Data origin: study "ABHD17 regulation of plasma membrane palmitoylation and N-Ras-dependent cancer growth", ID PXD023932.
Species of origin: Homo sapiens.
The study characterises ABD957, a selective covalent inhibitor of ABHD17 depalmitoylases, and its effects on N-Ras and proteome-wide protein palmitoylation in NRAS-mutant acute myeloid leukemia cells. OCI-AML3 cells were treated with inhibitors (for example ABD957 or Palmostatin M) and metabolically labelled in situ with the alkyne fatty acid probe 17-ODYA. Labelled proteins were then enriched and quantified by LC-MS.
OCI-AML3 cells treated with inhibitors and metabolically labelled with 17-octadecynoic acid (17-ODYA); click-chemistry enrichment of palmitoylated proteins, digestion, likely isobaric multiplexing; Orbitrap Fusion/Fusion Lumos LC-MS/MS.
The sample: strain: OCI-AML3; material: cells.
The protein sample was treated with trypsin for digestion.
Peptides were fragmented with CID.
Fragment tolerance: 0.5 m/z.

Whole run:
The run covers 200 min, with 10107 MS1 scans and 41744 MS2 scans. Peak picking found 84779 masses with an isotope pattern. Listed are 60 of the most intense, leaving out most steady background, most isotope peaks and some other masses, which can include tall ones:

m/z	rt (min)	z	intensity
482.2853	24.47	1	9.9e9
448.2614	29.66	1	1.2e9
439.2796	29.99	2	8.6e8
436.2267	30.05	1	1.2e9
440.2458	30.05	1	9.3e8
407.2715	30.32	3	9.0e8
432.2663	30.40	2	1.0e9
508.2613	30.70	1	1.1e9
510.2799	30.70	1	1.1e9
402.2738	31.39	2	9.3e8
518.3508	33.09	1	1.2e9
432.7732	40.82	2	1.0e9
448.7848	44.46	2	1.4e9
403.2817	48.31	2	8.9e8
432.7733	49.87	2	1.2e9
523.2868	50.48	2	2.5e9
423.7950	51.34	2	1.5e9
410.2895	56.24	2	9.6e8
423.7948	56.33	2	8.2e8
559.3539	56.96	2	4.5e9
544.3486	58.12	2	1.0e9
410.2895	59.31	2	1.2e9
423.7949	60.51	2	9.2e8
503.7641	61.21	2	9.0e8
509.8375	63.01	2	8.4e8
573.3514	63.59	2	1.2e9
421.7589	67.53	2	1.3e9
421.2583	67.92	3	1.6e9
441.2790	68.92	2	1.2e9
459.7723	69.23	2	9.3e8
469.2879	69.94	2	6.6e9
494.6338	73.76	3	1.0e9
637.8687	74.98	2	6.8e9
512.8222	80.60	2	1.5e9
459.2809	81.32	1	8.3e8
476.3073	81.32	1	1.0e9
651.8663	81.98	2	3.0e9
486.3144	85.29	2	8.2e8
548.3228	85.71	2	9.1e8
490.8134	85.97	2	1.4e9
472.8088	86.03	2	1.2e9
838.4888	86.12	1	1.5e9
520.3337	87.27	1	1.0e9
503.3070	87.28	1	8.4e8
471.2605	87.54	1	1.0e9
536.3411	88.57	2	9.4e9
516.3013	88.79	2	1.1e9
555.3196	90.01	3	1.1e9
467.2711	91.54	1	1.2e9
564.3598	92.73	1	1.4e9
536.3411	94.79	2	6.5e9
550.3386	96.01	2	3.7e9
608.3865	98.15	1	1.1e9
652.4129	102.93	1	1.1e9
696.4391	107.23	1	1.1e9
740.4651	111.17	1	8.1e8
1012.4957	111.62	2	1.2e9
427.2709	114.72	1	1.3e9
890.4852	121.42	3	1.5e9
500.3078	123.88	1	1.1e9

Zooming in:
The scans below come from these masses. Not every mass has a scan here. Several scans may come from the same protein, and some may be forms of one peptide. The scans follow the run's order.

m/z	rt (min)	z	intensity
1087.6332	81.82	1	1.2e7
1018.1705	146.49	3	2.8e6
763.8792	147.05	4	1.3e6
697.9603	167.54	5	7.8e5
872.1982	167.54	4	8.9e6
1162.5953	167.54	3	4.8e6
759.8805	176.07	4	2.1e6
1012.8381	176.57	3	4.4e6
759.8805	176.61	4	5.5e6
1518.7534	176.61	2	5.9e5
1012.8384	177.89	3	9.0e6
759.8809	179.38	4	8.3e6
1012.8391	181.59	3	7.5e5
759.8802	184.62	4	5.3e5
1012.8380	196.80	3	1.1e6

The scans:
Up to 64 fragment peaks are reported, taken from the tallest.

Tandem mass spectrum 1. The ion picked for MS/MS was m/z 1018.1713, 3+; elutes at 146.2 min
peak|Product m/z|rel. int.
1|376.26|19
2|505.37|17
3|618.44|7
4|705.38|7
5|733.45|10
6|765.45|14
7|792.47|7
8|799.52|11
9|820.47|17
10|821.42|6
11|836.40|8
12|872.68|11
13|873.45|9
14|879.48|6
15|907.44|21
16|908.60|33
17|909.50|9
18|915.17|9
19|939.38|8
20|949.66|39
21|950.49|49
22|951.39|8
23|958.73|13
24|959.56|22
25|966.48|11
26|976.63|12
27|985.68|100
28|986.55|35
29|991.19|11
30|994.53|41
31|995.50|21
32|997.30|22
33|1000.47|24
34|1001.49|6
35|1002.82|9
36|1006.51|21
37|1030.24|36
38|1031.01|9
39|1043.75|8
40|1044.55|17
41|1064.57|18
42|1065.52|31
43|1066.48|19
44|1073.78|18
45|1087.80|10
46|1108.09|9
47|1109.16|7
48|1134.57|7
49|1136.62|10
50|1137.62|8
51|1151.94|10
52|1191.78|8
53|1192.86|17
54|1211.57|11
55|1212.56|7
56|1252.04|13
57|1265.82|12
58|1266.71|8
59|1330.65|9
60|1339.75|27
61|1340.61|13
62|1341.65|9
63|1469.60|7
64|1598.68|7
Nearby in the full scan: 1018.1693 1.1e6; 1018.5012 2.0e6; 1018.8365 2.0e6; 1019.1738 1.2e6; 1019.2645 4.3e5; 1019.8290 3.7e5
Assignment: [+229.1629]-LC[+57.0215]YVALDFEQEM[+15.9949]ATAASSSS[+27.9949]LEK[+229.1629] - very low / [+229.1629]-LC[+57.0215]YVALDFEQEM[+15.9949]ATAASSS[+27.9949]SLEK[+229.1629] - very low / [+229.1629]-LC[+57.0215]YVALDFEQEM[+15.9949]ATAASS[+27.9949]SSLEK[+229.1629] - very low / [+229.1629]-LC[+57.0215]YVALDFEQEM[+15.9949]ATAAS[+27.9949]SSSLEK[+229.1629] - very low
The peaks do not settle the modification site.
Explained peaks for the first candidate:
mz,ion
985.68,b15-H2O^2+
994.53,y7
949.66,b6
1030.24,b16^2+
908.60,b13^2+
1065.52,y8
995.50,y7 iso1
907.44,y6
376.26,y1
1066.48,y8 iso1
1064.57,b7
1073.78,b17^2+
820.47,y5
505.37,y2
765.45,b4
1265.82,b21-H2O^2+
799.52,b11^2+
1211.57,b8
1136.62,y9
733.45,y4
1108.09,b18-H2O^2+
836.40,b5
1137.62,y9 iso1
618.44,y3
1212.56,b8 iso1
821.42,y5 iso1

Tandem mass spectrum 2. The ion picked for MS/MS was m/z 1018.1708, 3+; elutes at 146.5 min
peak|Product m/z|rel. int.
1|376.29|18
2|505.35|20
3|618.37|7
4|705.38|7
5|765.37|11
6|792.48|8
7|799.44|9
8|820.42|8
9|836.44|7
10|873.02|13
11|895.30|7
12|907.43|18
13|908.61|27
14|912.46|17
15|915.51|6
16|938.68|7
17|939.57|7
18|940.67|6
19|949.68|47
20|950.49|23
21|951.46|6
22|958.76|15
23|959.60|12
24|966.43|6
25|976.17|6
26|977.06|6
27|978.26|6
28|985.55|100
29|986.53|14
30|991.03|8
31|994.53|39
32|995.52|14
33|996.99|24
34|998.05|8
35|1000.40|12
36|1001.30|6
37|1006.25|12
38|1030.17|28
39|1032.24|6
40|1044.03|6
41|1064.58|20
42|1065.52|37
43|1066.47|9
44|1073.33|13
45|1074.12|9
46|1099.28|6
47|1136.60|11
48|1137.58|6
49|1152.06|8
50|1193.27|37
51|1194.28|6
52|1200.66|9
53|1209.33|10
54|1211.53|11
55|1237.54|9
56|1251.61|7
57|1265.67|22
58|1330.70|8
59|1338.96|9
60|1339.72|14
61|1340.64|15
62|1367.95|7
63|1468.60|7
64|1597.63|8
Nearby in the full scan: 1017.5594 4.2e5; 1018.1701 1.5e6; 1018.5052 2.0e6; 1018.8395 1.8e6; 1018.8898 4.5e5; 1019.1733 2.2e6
Assignment: [+229.1629]-LC[+57.0215]YVALDFEQEM[+15.9949]ATAASSS[+27.9949]SLEK[+229.1629] - low / [+229.1629]-LC[+57.0215]YVALDFEQEM[+15.9949]ATAASS[+27.9949]SSLEK[+229.1629] - low / [+229.1629]-LC[+57.0215]YVALDFEQEM[+15.9949]ATAASSSS[+27.9949]LEK[+229.1629] - very low
The peaks do not settle the modification site.
Explained peaks for the first candidate:
mz,ion
985.55,b15-H2O^2+
949.68,b6
994.53,y7
1065.52,y8
1030.17,b16^2+
908.61,b13^2+
950.49,b6 iso1
1265.67,b21-H2O^2+
1064.58,b7
505.35,y2
376.29,y1
907.43,y6
912.46,y15-H2O^2+
1340.64,b9
995.52,y7 iso1
873.02,b12^2+
1073.33,b17^2+
1136.60,y9
1211.53,b8
765.37,b4
1209.33,b20-H2O^2+
1066.47,y8 iso1
1338.96,b22^2+
799.44,b11^2+
1237.54,y10
820.42,y5
836.44,b5
1468.60,b10
705.38,y4
618.37,y3
1137.58,y9 iso1

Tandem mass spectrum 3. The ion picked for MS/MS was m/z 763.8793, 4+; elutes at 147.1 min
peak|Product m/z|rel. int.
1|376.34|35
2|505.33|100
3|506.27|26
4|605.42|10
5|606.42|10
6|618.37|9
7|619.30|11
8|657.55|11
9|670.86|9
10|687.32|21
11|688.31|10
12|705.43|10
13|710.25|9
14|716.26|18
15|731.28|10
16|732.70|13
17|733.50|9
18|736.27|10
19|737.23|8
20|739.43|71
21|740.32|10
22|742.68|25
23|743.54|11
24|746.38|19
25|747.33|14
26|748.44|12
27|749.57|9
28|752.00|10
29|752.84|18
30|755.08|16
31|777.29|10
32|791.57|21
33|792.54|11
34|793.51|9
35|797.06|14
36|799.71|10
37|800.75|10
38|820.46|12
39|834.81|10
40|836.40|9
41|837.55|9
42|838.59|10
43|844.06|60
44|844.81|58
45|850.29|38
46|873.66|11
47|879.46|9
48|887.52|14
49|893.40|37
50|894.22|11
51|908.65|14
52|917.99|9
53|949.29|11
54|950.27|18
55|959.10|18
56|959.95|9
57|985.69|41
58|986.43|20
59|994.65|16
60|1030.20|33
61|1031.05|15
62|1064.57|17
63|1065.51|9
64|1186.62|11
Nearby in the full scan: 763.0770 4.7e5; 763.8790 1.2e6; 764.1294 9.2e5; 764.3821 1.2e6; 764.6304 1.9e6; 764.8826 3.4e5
Assignment: [+229.1629]-LC[+57.0215]YVALDFEQEM[+15.9949]ATAAS[+27.9949]SSSLEK[+229.1629] - low / [+229.1629]-LC[+57.0215]YVALDFEQEM[+15.9949]ATAASSS[+27.9949]SLEK[+229.1629] - very low / [+229.1629]-LC[+57.0215]YVALDFEQEM[+15.9949]ATAASS[+27.9949]SSLEK[+229.1629] - very low / [+229.1629]-LC[+57.0215]YVALDFEQEM[+15.9949]ATAASSSS[+27.9949]LEK[+229.1629] - very low
The peaks do not settle the modification site.
Explained peaks for the first candidate:
mz,ion
505.33,y2
985.69,b15-H2O^2+
376.34,y1
1030.20,b16^2+
506.27,y2 iso1
959.10,b14^2+
1064.57,b7
994.65,y7 or b15^2+
908.65,b13^2+
705.43,y4
799.71,b11^2+
618.37,y3
836.40,b5
879.46,y6

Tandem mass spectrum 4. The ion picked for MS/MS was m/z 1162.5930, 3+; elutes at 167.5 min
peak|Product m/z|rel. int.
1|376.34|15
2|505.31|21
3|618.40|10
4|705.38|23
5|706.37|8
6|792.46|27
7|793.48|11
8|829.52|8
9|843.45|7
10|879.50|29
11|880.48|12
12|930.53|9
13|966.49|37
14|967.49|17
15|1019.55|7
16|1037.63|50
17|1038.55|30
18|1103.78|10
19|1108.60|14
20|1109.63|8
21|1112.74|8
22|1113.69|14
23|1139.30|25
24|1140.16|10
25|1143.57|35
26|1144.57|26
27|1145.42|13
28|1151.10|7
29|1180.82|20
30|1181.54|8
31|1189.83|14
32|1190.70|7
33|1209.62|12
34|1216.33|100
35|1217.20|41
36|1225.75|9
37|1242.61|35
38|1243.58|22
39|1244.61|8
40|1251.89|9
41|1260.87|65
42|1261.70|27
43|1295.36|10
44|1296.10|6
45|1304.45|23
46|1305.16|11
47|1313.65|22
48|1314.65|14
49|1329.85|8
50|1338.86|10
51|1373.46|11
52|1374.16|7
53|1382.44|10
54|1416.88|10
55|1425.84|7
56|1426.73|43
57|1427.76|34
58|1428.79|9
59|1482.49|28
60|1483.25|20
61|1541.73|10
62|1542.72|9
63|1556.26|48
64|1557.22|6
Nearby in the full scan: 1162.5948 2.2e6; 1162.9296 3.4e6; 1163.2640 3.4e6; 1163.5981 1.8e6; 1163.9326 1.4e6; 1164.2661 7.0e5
Assignment: [+229.1629]-EK[+229.1629]LC[+47.9847]YVALDFEQEMATAASSSSLEK[+229.1629] - high
Explained peaks:
mz,ion
1216.33,b17-H2O^2+
1260.87,b18^2+
1037.63,y8
1426.73,b8
966.49,y7
1242.61,b6
1143.57,b5
1427.76,b8 iso1
1038.55,y8 iso1
879.50,y6
792.46,y5
1144.57,b5 iso1
1139.30,b15^2+
1304.45,b19^2+
705.38,y4
1243.58,b6 iso1
1313.65,b7
505.31,y2
967.49,y7 iso1
376.34,y1
1189.83,b16^2+
1314.65,b7 iso1
1113.69,y19-H2O^2+
1108.60,y9
1209.62,y10
880.48,y6 iso1
793.48,y5 iso1
1103.78,b14^2+
618.40,y3
1338.86,b20-H2O^2+
1541.73,b9
1542.72,b9 iso1
829.52,b3
1109.63,y9 iso1
1425.84,b22-H2O^2+
1019.55,y8-H2O

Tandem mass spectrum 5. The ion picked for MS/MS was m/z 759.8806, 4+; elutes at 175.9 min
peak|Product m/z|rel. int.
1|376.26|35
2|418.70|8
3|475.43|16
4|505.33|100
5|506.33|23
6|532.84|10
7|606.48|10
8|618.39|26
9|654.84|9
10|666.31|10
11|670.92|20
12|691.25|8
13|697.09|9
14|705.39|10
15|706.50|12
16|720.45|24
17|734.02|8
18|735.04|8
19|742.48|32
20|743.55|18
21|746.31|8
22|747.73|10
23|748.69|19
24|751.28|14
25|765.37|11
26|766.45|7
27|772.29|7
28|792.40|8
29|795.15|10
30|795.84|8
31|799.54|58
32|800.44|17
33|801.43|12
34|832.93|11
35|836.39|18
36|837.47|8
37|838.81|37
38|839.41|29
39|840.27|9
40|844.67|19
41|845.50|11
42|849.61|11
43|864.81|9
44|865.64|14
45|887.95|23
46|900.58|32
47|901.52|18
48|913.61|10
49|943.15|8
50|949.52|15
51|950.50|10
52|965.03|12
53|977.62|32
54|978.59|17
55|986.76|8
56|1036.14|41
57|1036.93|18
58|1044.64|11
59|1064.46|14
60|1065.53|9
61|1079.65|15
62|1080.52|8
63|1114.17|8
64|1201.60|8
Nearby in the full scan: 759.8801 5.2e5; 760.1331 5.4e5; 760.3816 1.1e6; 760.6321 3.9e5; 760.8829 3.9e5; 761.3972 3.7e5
Against scan 4, the neutral mass is about 449.26 Da lighter. Shared peaks include scan 4's y1, y2, y3, y4 and y5. Moved by the same mass, divided by the ion's charge: scan 4's b16^2+ to 965.03 (b14^2+ here), b18^2+ to 1036.14 (b16^2+ here), b19^2+ to 1079.65 (b17^2+ here).
Assignment: [+229.1629]-LC[+57.0215]YVALDFEQEMAT[+27.9949]AASSSSLEK[+229.1629] - moderate / [+229.1629]-LC[+57.0215]YVALDFEQEMATAAS[+27.9949]SSSLEK[+229.1629] - very low
The peaks do not settle the modification site.
Explained peaks for the first candidate:
mz,ion
505.33,y2
799.54,b11^2+
1036.14,b16^2+
376.26,y1
900.58,b13^2+
618.39,y3
720.45,y12^2+
506.33,y2 iso1
836.39,b5
949.52,b6
1079.65,b17^2+
1064.46,b7
965.03,b14^2+
765.37,b4
1044.64,y17^2+
705.39,y4
913.61,y15^2+
950.50,b6 iso1
666.31,b3
1065.53,b7 iso1
654.84,y11^2+
864.81,b12^2+
837.47,b5 iso1
1114.17,b18-H2O^2+
792.40,y5

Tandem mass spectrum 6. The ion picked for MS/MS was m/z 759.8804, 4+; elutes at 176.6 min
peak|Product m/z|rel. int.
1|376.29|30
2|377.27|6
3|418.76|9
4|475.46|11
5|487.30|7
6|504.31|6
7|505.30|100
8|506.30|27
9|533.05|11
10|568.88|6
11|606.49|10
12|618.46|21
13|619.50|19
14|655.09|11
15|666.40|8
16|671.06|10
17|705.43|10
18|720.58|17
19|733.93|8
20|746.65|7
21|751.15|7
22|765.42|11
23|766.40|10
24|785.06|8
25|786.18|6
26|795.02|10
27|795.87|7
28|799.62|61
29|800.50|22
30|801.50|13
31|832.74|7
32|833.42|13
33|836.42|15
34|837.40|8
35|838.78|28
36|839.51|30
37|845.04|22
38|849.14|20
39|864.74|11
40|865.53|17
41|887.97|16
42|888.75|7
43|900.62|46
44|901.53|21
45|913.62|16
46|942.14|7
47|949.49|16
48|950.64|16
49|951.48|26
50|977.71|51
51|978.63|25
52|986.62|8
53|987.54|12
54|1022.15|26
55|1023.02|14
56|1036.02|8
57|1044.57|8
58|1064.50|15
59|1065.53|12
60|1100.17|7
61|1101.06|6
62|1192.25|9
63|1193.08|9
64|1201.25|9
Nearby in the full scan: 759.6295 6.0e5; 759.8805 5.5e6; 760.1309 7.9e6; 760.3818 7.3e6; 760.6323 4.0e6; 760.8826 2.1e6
Assignment: [+229.1629]-LC[+57.0215]YVALDFEQEMATAASS[+27.9949]SSLEK[+229.1629] - very low / [+229.1629]-LC[+57.0215]YVALDFEQEMATAASSS[+27.9949]SLEK[+229.1629] - very low / [+229.1629]-LC[+57.0215]YVALDFEQEMATAAS[+27.9949]SSSLEK[+229.1629] - very low
The peaks do not settle the modification site.
Explained peaks for the first candidate:
mz,ion
505.30,y2
799.62,b11^2+
977.71,b15-H2O^2+
900.62,b13^2+
376.29,y1
506.30,y2 iso1
1022.15,b16^2+
618.46,y3
849.14,y14^2+
720.58,y12^2+
949.49,b6
913.62,y15^2+
1064.50,b7
836.42,b5
765.42,b4
655.09,y11^2+
705.43,y4
1201.25,b20-H2O^2+
1044.57,y17^2+
666.40,b3
837.40,b5 iso1
785.06,y13^2+
986.62,b15^2+
942.14,b14-H2O^2+
487.30,y2-H2O
568.88,y9^2+
377.27,y1 iso1

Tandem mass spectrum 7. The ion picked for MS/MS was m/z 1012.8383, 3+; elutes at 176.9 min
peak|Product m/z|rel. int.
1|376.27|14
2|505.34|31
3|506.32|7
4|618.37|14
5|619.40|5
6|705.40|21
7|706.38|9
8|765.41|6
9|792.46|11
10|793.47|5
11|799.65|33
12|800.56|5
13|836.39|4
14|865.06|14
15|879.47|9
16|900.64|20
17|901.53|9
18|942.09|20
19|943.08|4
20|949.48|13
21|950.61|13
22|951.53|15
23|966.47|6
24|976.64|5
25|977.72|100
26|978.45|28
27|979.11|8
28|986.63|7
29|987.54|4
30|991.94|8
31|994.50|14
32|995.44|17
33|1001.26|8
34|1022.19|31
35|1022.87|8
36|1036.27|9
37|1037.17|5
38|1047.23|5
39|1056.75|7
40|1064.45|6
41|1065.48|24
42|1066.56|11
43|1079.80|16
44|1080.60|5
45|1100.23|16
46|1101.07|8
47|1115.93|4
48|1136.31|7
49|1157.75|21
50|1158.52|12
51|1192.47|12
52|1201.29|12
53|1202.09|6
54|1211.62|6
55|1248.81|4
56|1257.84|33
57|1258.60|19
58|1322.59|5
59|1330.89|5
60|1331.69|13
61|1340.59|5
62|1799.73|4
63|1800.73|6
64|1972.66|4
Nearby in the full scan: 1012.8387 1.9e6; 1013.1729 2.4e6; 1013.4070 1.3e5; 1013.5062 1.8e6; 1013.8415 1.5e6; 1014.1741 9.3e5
Against scan 4, this peptide measures about 449.26 Da lighter. Recurring here: that scan's y1, y2, y3, y4, y5 and y6. Shifted by that mass, divided by the ion's charge: that scan's b19^2+ to 1079.80 (b17^2+ here).
Assignment: [+229.1629]-LC[+57.0215]YVALDFEQEMATAAS[+27.9949]SSSLEK[+229.1629] - high
Explained peaks:
mz,ion
977.72,b15-H2O^2+
799.65,b11^2+
1257.84,b21-H2O^2+
1022.19,b16^2+
505.34,y2
1065.48,y8
705.40,y4
1157.75,b19-H2O^2+
900.64,b13^2+
942.09,b14-H2O^2+
1079.80,b17^2+
994.50,y7
376.27,y1
865.06,b12^2+
618.37,y3
949.48,b6
1201.29,b20-H2O^2+
792.46,y5
1066.56,y8 iso1
879.47,y6
706.38,y4 iso1
506.32,y2 iso1
986.63,b15^2+
765.41,b4
1064.45,b7
1211.62,b8
1800.73,b13 iso1
793.47,y5 iso1
976.64,y7-H2O
1340.59,b9
836.39,b5
1799.73,b13

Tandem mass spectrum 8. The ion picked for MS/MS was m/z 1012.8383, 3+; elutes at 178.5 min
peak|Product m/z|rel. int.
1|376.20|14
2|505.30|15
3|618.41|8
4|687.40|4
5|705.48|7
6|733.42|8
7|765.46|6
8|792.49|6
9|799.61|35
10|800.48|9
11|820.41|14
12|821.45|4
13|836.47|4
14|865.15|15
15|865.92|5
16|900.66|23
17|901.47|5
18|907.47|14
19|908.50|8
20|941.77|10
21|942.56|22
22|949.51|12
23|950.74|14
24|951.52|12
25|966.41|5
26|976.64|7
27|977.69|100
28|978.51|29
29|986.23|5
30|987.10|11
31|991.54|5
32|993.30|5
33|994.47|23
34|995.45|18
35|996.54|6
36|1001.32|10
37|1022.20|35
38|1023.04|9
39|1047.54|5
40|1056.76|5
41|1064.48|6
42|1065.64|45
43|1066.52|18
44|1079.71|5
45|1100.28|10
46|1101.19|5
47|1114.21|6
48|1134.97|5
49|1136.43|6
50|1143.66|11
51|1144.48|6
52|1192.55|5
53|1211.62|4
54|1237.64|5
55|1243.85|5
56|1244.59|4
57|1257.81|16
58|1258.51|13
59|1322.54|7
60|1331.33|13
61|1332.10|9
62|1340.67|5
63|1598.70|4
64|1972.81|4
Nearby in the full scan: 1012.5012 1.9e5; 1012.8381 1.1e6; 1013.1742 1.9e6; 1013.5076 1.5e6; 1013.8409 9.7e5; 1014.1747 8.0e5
Assignment: [+229.1629]-LC[+57.0215]YVALDFEQEMATAASSS[+27.9949]SLEK[+229.1629] - low / [+229.1629]-LC[+57.0215]YVALDFEQEMATAASS[+27.9949]SSLEK[+229.1629] - very low / [+229.1629]-LC[+57.0215]YVALDFEQEMATAASSSS[+27.9949]LEK[+229.1629] - very low
The peaks do not settle the modification site.
Explained peaks for the first candidate:
mz,ion
977.69,b15-H2O^2+
1065.64,b17^2+ or y8
799.61,b11^2+
1022.20,b16^2+
900.66,b13^2+
994.47,y7
995.45,y7 iso1
1257.81,b21-H2O^2+
865.15,b12^2+
505.30,y2
376.20,y1
820.41,y5
907.47,y6
950.74,b14^2+
1258.51,y21-H2O^2+ or b21-NH3^2+
1331.33,b22^2+
949.51,b6
987.10,y16^2+
941.77,b14-H2O^2+
618.41,y3
908.50,y6 iso1
705.48,y4
765.46,b4
1064.48,b7
1047.54,y8-H2O
1340.67,b9
1237.64,y10
1211.62,b8
821.45,y5 iso1
836.47,b5
687.40,y4-H2O
1972.81,y16

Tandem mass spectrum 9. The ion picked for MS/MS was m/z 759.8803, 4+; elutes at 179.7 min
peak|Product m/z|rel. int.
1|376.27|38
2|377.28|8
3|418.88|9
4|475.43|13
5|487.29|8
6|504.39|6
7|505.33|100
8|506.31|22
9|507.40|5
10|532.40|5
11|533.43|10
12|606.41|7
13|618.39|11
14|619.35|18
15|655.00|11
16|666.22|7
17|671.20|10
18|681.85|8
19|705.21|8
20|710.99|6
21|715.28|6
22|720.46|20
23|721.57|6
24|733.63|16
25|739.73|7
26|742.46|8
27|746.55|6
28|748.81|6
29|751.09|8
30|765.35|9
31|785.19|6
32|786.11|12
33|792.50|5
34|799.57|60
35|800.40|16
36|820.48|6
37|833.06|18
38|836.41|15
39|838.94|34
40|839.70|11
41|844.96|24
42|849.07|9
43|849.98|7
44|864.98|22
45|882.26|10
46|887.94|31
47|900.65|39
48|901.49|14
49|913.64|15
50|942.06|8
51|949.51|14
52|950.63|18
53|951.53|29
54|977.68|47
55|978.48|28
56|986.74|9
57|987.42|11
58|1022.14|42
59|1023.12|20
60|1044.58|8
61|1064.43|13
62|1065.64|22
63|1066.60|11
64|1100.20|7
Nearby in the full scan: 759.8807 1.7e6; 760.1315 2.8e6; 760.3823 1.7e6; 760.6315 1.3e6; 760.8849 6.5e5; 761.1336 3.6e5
Assignment: [+229.1629]-LC[+57.0215]YVALDFEQEMATAASSSS[+27.9949]LEK[+229.1629] - low / [+229.1629]-LC[+57.0215]YVALDFEQEMATAASSS[+27.9949]SLEK[+229.1629] - very low / [+229.1629]-LC[+57.0215]YVALDFEQEMATAASS[+27.9949]SSLEK[+229.1629] - very low / [+229.1629]-LC[+57.0215]YVALDFEQEMATAAS[+27.9949]SSSLEK[+229.1629] - very low
The peaks do not settle the modification site.
Explained peaks for the first candidate:
mz,ion
505.33,y2
799.57,b11^2+
977.68,b15-H2O^2+
1022.14,b16^2+
900.65,b13^2+
376.27,y1
1065.64,y8 or b17^2+
864.98,b12^2+
506.31,y2 iso1
720.46,y12^2+
619.35,y10^2+
913.64,y15^2+
836.41,b5
949.51,b6
1064.43,b7
618.39,y3
655.00,y11^2+
849.07,y14^2+
986.74,b15^2+ or y16^2+
765.35,b4
487.29,y2-H2O
1044.58,y17^2+
377.28,y1 iso1
942.06,b14-H2O^2+
666.22,b3
1100.20,b18-H2O^2+
820.48,y5
785.19,y13^2+

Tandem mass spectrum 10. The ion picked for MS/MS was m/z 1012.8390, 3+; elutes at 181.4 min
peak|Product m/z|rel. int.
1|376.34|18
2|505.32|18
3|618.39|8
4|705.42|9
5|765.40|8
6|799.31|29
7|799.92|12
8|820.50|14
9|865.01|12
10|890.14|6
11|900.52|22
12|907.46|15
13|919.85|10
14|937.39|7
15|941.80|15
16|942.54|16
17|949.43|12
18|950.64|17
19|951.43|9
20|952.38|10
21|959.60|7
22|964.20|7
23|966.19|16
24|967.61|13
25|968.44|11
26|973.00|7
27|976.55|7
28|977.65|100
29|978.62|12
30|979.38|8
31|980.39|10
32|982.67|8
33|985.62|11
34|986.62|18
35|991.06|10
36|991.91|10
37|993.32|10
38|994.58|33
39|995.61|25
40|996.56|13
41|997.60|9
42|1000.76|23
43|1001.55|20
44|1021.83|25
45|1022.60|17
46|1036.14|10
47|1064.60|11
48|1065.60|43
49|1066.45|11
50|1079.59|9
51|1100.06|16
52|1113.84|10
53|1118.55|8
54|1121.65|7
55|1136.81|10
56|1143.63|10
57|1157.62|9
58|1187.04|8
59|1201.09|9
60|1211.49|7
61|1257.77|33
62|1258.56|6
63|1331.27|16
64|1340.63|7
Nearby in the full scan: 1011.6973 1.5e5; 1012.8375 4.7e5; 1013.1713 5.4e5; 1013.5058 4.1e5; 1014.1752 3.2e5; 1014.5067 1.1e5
Same precursor as scan 7, but 4 min later. A modification may sit on another residue here, which would move the fragments between the two sites. Recurring here: that scan's b13^2+, b15^2+, y1, y2, y3, y4, y7 and y8.
Assignment: [+229.1629]-LC[+57.0215]YVALDFEQEMATAASSS[+27.9949]SLEK[+229.1629] - moderate / [+229.1629]-LC[+57.0215]YVALDFEQEMATAASSSS[+27.9949]LEK[+229.1629] - very low / [+229.1629]-LC[+57.0215]YVALDFEQEMATAASS[+27.9949]SSLEK[+229.1629] - very low
The peaks do not settle the modification site.
Explained peaks for the first candidate:
mz,ion
977.65,b15-H2O^2+
1065.60,y8
1257.77,b21-H2O^2+
994.58,y7
995.61,y7 iso1
900.52,b13^2+
376.34,y1
986.62,b15^2+
505.32,y2
1331.27,b22^2+
1100.06,b18-H2O^2+
907.46,y6
820.50,y5
949.43,b6
865.01,b12^2+
1064.60,b7
1066.45,y8 iso1
1136.81,y19^2+
705.42,y4
1157.62,b19-H2O^2+
1201.09,b20-H2O^2+
618.39,y3
765.40,b4
976.55,y7-H2O
1340.63,b9

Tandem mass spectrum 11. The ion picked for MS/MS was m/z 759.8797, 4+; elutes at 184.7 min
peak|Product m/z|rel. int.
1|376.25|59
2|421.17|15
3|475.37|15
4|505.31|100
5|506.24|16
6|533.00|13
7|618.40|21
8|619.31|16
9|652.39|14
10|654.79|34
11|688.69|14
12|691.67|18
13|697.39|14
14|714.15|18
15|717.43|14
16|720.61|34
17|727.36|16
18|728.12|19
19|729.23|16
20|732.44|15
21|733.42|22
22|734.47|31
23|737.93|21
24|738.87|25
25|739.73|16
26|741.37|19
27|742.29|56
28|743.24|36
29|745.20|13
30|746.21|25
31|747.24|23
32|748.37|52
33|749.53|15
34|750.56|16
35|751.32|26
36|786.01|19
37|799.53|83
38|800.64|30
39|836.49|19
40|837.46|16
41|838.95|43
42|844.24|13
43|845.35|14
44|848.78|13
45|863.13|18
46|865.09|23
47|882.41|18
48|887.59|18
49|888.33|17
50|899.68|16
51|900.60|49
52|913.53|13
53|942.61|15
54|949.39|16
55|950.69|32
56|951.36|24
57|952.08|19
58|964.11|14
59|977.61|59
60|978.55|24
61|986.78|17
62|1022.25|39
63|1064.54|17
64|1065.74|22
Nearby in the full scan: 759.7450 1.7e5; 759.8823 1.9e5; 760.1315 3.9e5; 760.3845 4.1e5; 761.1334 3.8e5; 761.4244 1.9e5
The same neutral mass as scan 7, at another charge, but 8 min later. A modification may sit on another residue here, which would move the fragments between the two sites. Recurring here: scan 7's b7, b11^2+, b12^2+, b13^2+, b16^2+, y1, y2 and y3.
Assignment: [+229.1629]-LC[+57.0215]YVALDFEQEMATAASSSS[+27.9949]LEK[+229.1629] - low / [+229.1629]-LC[+57.0215]YVALDFEQEMATAASSS[+27.9949]SLEK[+229.1629] - very low / [+229.1629]-LC[+57.0215]YVALDFEQEMATAAS[+27.9949]SSSLEK[+229.1629] - very low / [+229.1629]-LC[+57.0215]YVALDFEQEMATAASS[+27.9949]SSLEK[+229.1629] - very low
The peaks do not settle the modification site.
Explained peaks for the first candidate:
mz,ion
505.31,y2
799.53,b11^2+
376.25,y1
977.61,b15-H2O^2+
900.60,b13^2+
1022.25,b16^2+
720.61,y12^2+
654.79,y11^2+
865.09,b12^2+
733.42,y4
618.40,y3
836.49,b5
1064.54,b7
506.24,y2 iso1
475.37,a2 or b6^2+
913.53,y15^2+

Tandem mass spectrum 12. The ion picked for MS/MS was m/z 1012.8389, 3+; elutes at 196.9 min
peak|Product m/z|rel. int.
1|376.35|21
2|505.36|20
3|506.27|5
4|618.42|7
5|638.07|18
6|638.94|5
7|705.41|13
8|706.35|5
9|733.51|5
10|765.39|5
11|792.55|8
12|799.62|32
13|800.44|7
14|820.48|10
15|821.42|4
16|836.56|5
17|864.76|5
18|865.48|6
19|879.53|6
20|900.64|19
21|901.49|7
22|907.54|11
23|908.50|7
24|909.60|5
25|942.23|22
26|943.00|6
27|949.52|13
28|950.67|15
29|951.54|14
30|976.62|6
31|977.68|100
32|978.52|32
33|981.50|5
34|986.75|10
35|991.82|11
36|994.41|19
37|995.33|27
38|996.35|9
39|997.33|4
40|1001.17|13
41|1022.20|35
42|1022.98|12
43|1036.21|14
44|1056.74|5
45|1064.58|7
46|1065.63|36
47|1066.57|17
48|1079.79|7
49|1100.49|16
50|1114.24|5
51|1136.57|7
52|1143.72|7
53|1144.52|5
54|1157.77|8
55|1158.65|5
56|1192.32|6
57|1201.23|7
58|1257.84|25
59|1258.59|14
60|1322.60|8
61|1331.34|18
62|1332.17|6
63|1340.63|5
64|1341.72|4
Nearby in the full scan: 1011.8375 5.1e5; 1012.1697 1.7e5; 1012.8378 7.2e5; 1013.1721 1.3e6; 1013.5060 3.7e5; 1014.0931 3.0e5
Assignment: [+229.1629]-LC[+57.0215]YVALDFEQEMATAAS[+27.9949]SSSLEK[+229.1629] - very low / [+229.1629]-LC[+57.0215]YVALDFEQEMATAASSS[+27.9949]SLEK[+229.1629] - very low / [+229.1629]-LC[+57.0215]YVALDFEQEMATAASS[+27.9949]SSLEK[+229.1629] - very low / [+229.1629]-LC[+57.0215]YVALDFEQEMATAASSSS[+27.9949]LEK[+229.1629] - very low
The peaks do not settle the modification site.
Explained peaks for the first candidate:
mz,ion
977.68,b15-H2O^2+
1065.63,y8
1022.20,b16^2+
799.62,b11^2+
1257.84,b21-H2O^2+
942.23,b14-H2O^2+
376.35,y1
505.36,y2
900.64,b13^2+
994.41,y7
1331.34,b22^2+
1066.57,y8 iso1
949.52,b6
705.41,y4
986.75,b15^2+ or y16^2+
792.55,y5
1157.77,b19-H2O^2+
618.42,y3
1201.23,b20-H2O^2+
1064.58,b7
976.62,y7-H2O
879.53,y6
765.39,b4
1340.63,b9
506.27,y2 iso1
706.35,y4 iso1
836.56,b5
1341.72,b9 iso1

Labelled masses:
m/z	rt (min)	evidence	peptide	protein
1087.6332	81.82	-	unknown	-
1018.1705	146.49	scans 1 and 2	[+229.1629]-LC[+57.0215]YVALDFEQEM[+15.9949]ATAASSS[+27.9949]SLEK[+229.1629] (site uncertain)	ACTG1 (or a close relative)
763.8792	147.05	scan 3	[+229.1629]-LC[+57.0215]YVALDFEQEM[+15.9949]ATAAS[+27.9949]SSSLEK[+229.1629] (site uncertain)	ACTG1 (or a close relative)
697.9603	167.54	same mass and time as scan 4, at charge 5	[+229.1629]-EK[+229.1629]LC[+47.9847]YVALDFEQEMATAASSSSLEK[+229.1629]	ACTG1 (or a close relative)
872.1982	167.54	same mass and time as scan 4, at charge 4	[+229.1629]-EK[+229.1629]LC[+47.9847]YVALDFEQEMATAASSSSLEK[+229.1629]	ACTG1 (or a close relative)
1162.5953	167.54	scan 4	[+229.1629]-EK[+229.1629]LC[+47.9847]YVALDFEQEMATAASSSSLEK[+229.1629]	ACTG1 (or a close relative)
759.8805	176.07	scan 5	[+229.1629]-LC[+57.0215]YVALDFEQEMAT[+27.9949]AASSSSLEK[+229.1629] (site uncertain)	ACTG1 (or a close relative)
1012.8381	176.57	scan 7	[+229.1629]-LC[+57.0215]YVALDFEQEMATAAS[+27.9949]SSSLEK[+229.1629]	ACTG1 (or a close relative)
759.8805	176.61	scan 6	[+229.1629]-LC[+57.0215]YVALDFEQEMATAASS[+27.9949]SSLEK[+229.1629] (site uncertain)	ACTG1 (or a close relative)
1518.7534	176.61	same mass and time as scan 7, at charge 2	[+229.1629]-LC[+57.0215]YVALDFEQEMATAAS[+27.9949]SSSLEK[+229.1629]	ACTG1 (or a close relative)
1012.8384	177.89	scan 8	[+229.1629]-LC[+57.0215]YVALDFEQEMATAASSS[+27.9949]SLEK[+229.1629] (site uncertain)	ACTG1 (or a close relative)
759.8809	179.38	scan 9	[+229.1629]-LC[+57.0215]YVALDFEQEMATAASSSS[+27.9949]LEK[+229.1629] (site uncertain)	ACTG1 (or a close relative)
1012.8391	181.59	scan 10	[+229.1629]-LC[+57.0215]YVALDFEQEMATAASSS[+27.9949]SLEK[+229.1629] (site uncertain)	ACTG1 (or a close relative)
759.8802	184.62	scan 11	[+229.1629]-LC[+57.0215]YVALDFEQEMATAASSSS[+27.9949]LEK[+229.1629] (site uncertain)	ACTG1 (or a close relative)
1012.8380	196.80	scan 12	[+229.1629]-LC[+57.0215]YVALDFEQEMATAAS[+27.9949]SSSLEK[+229.1629] (site uncertain)	ACTG1 (or a close relative)

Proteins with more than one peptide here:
- Scans 1, 2, 3, 4, 5, 6, 7, 8, 9, 10, 11 and 12: 2 peptides of Actin, cytoplasmic 2 (ACTG1, P63261). These scans cover residues 214-238 of its 375 residues. Each could also come from a close relative.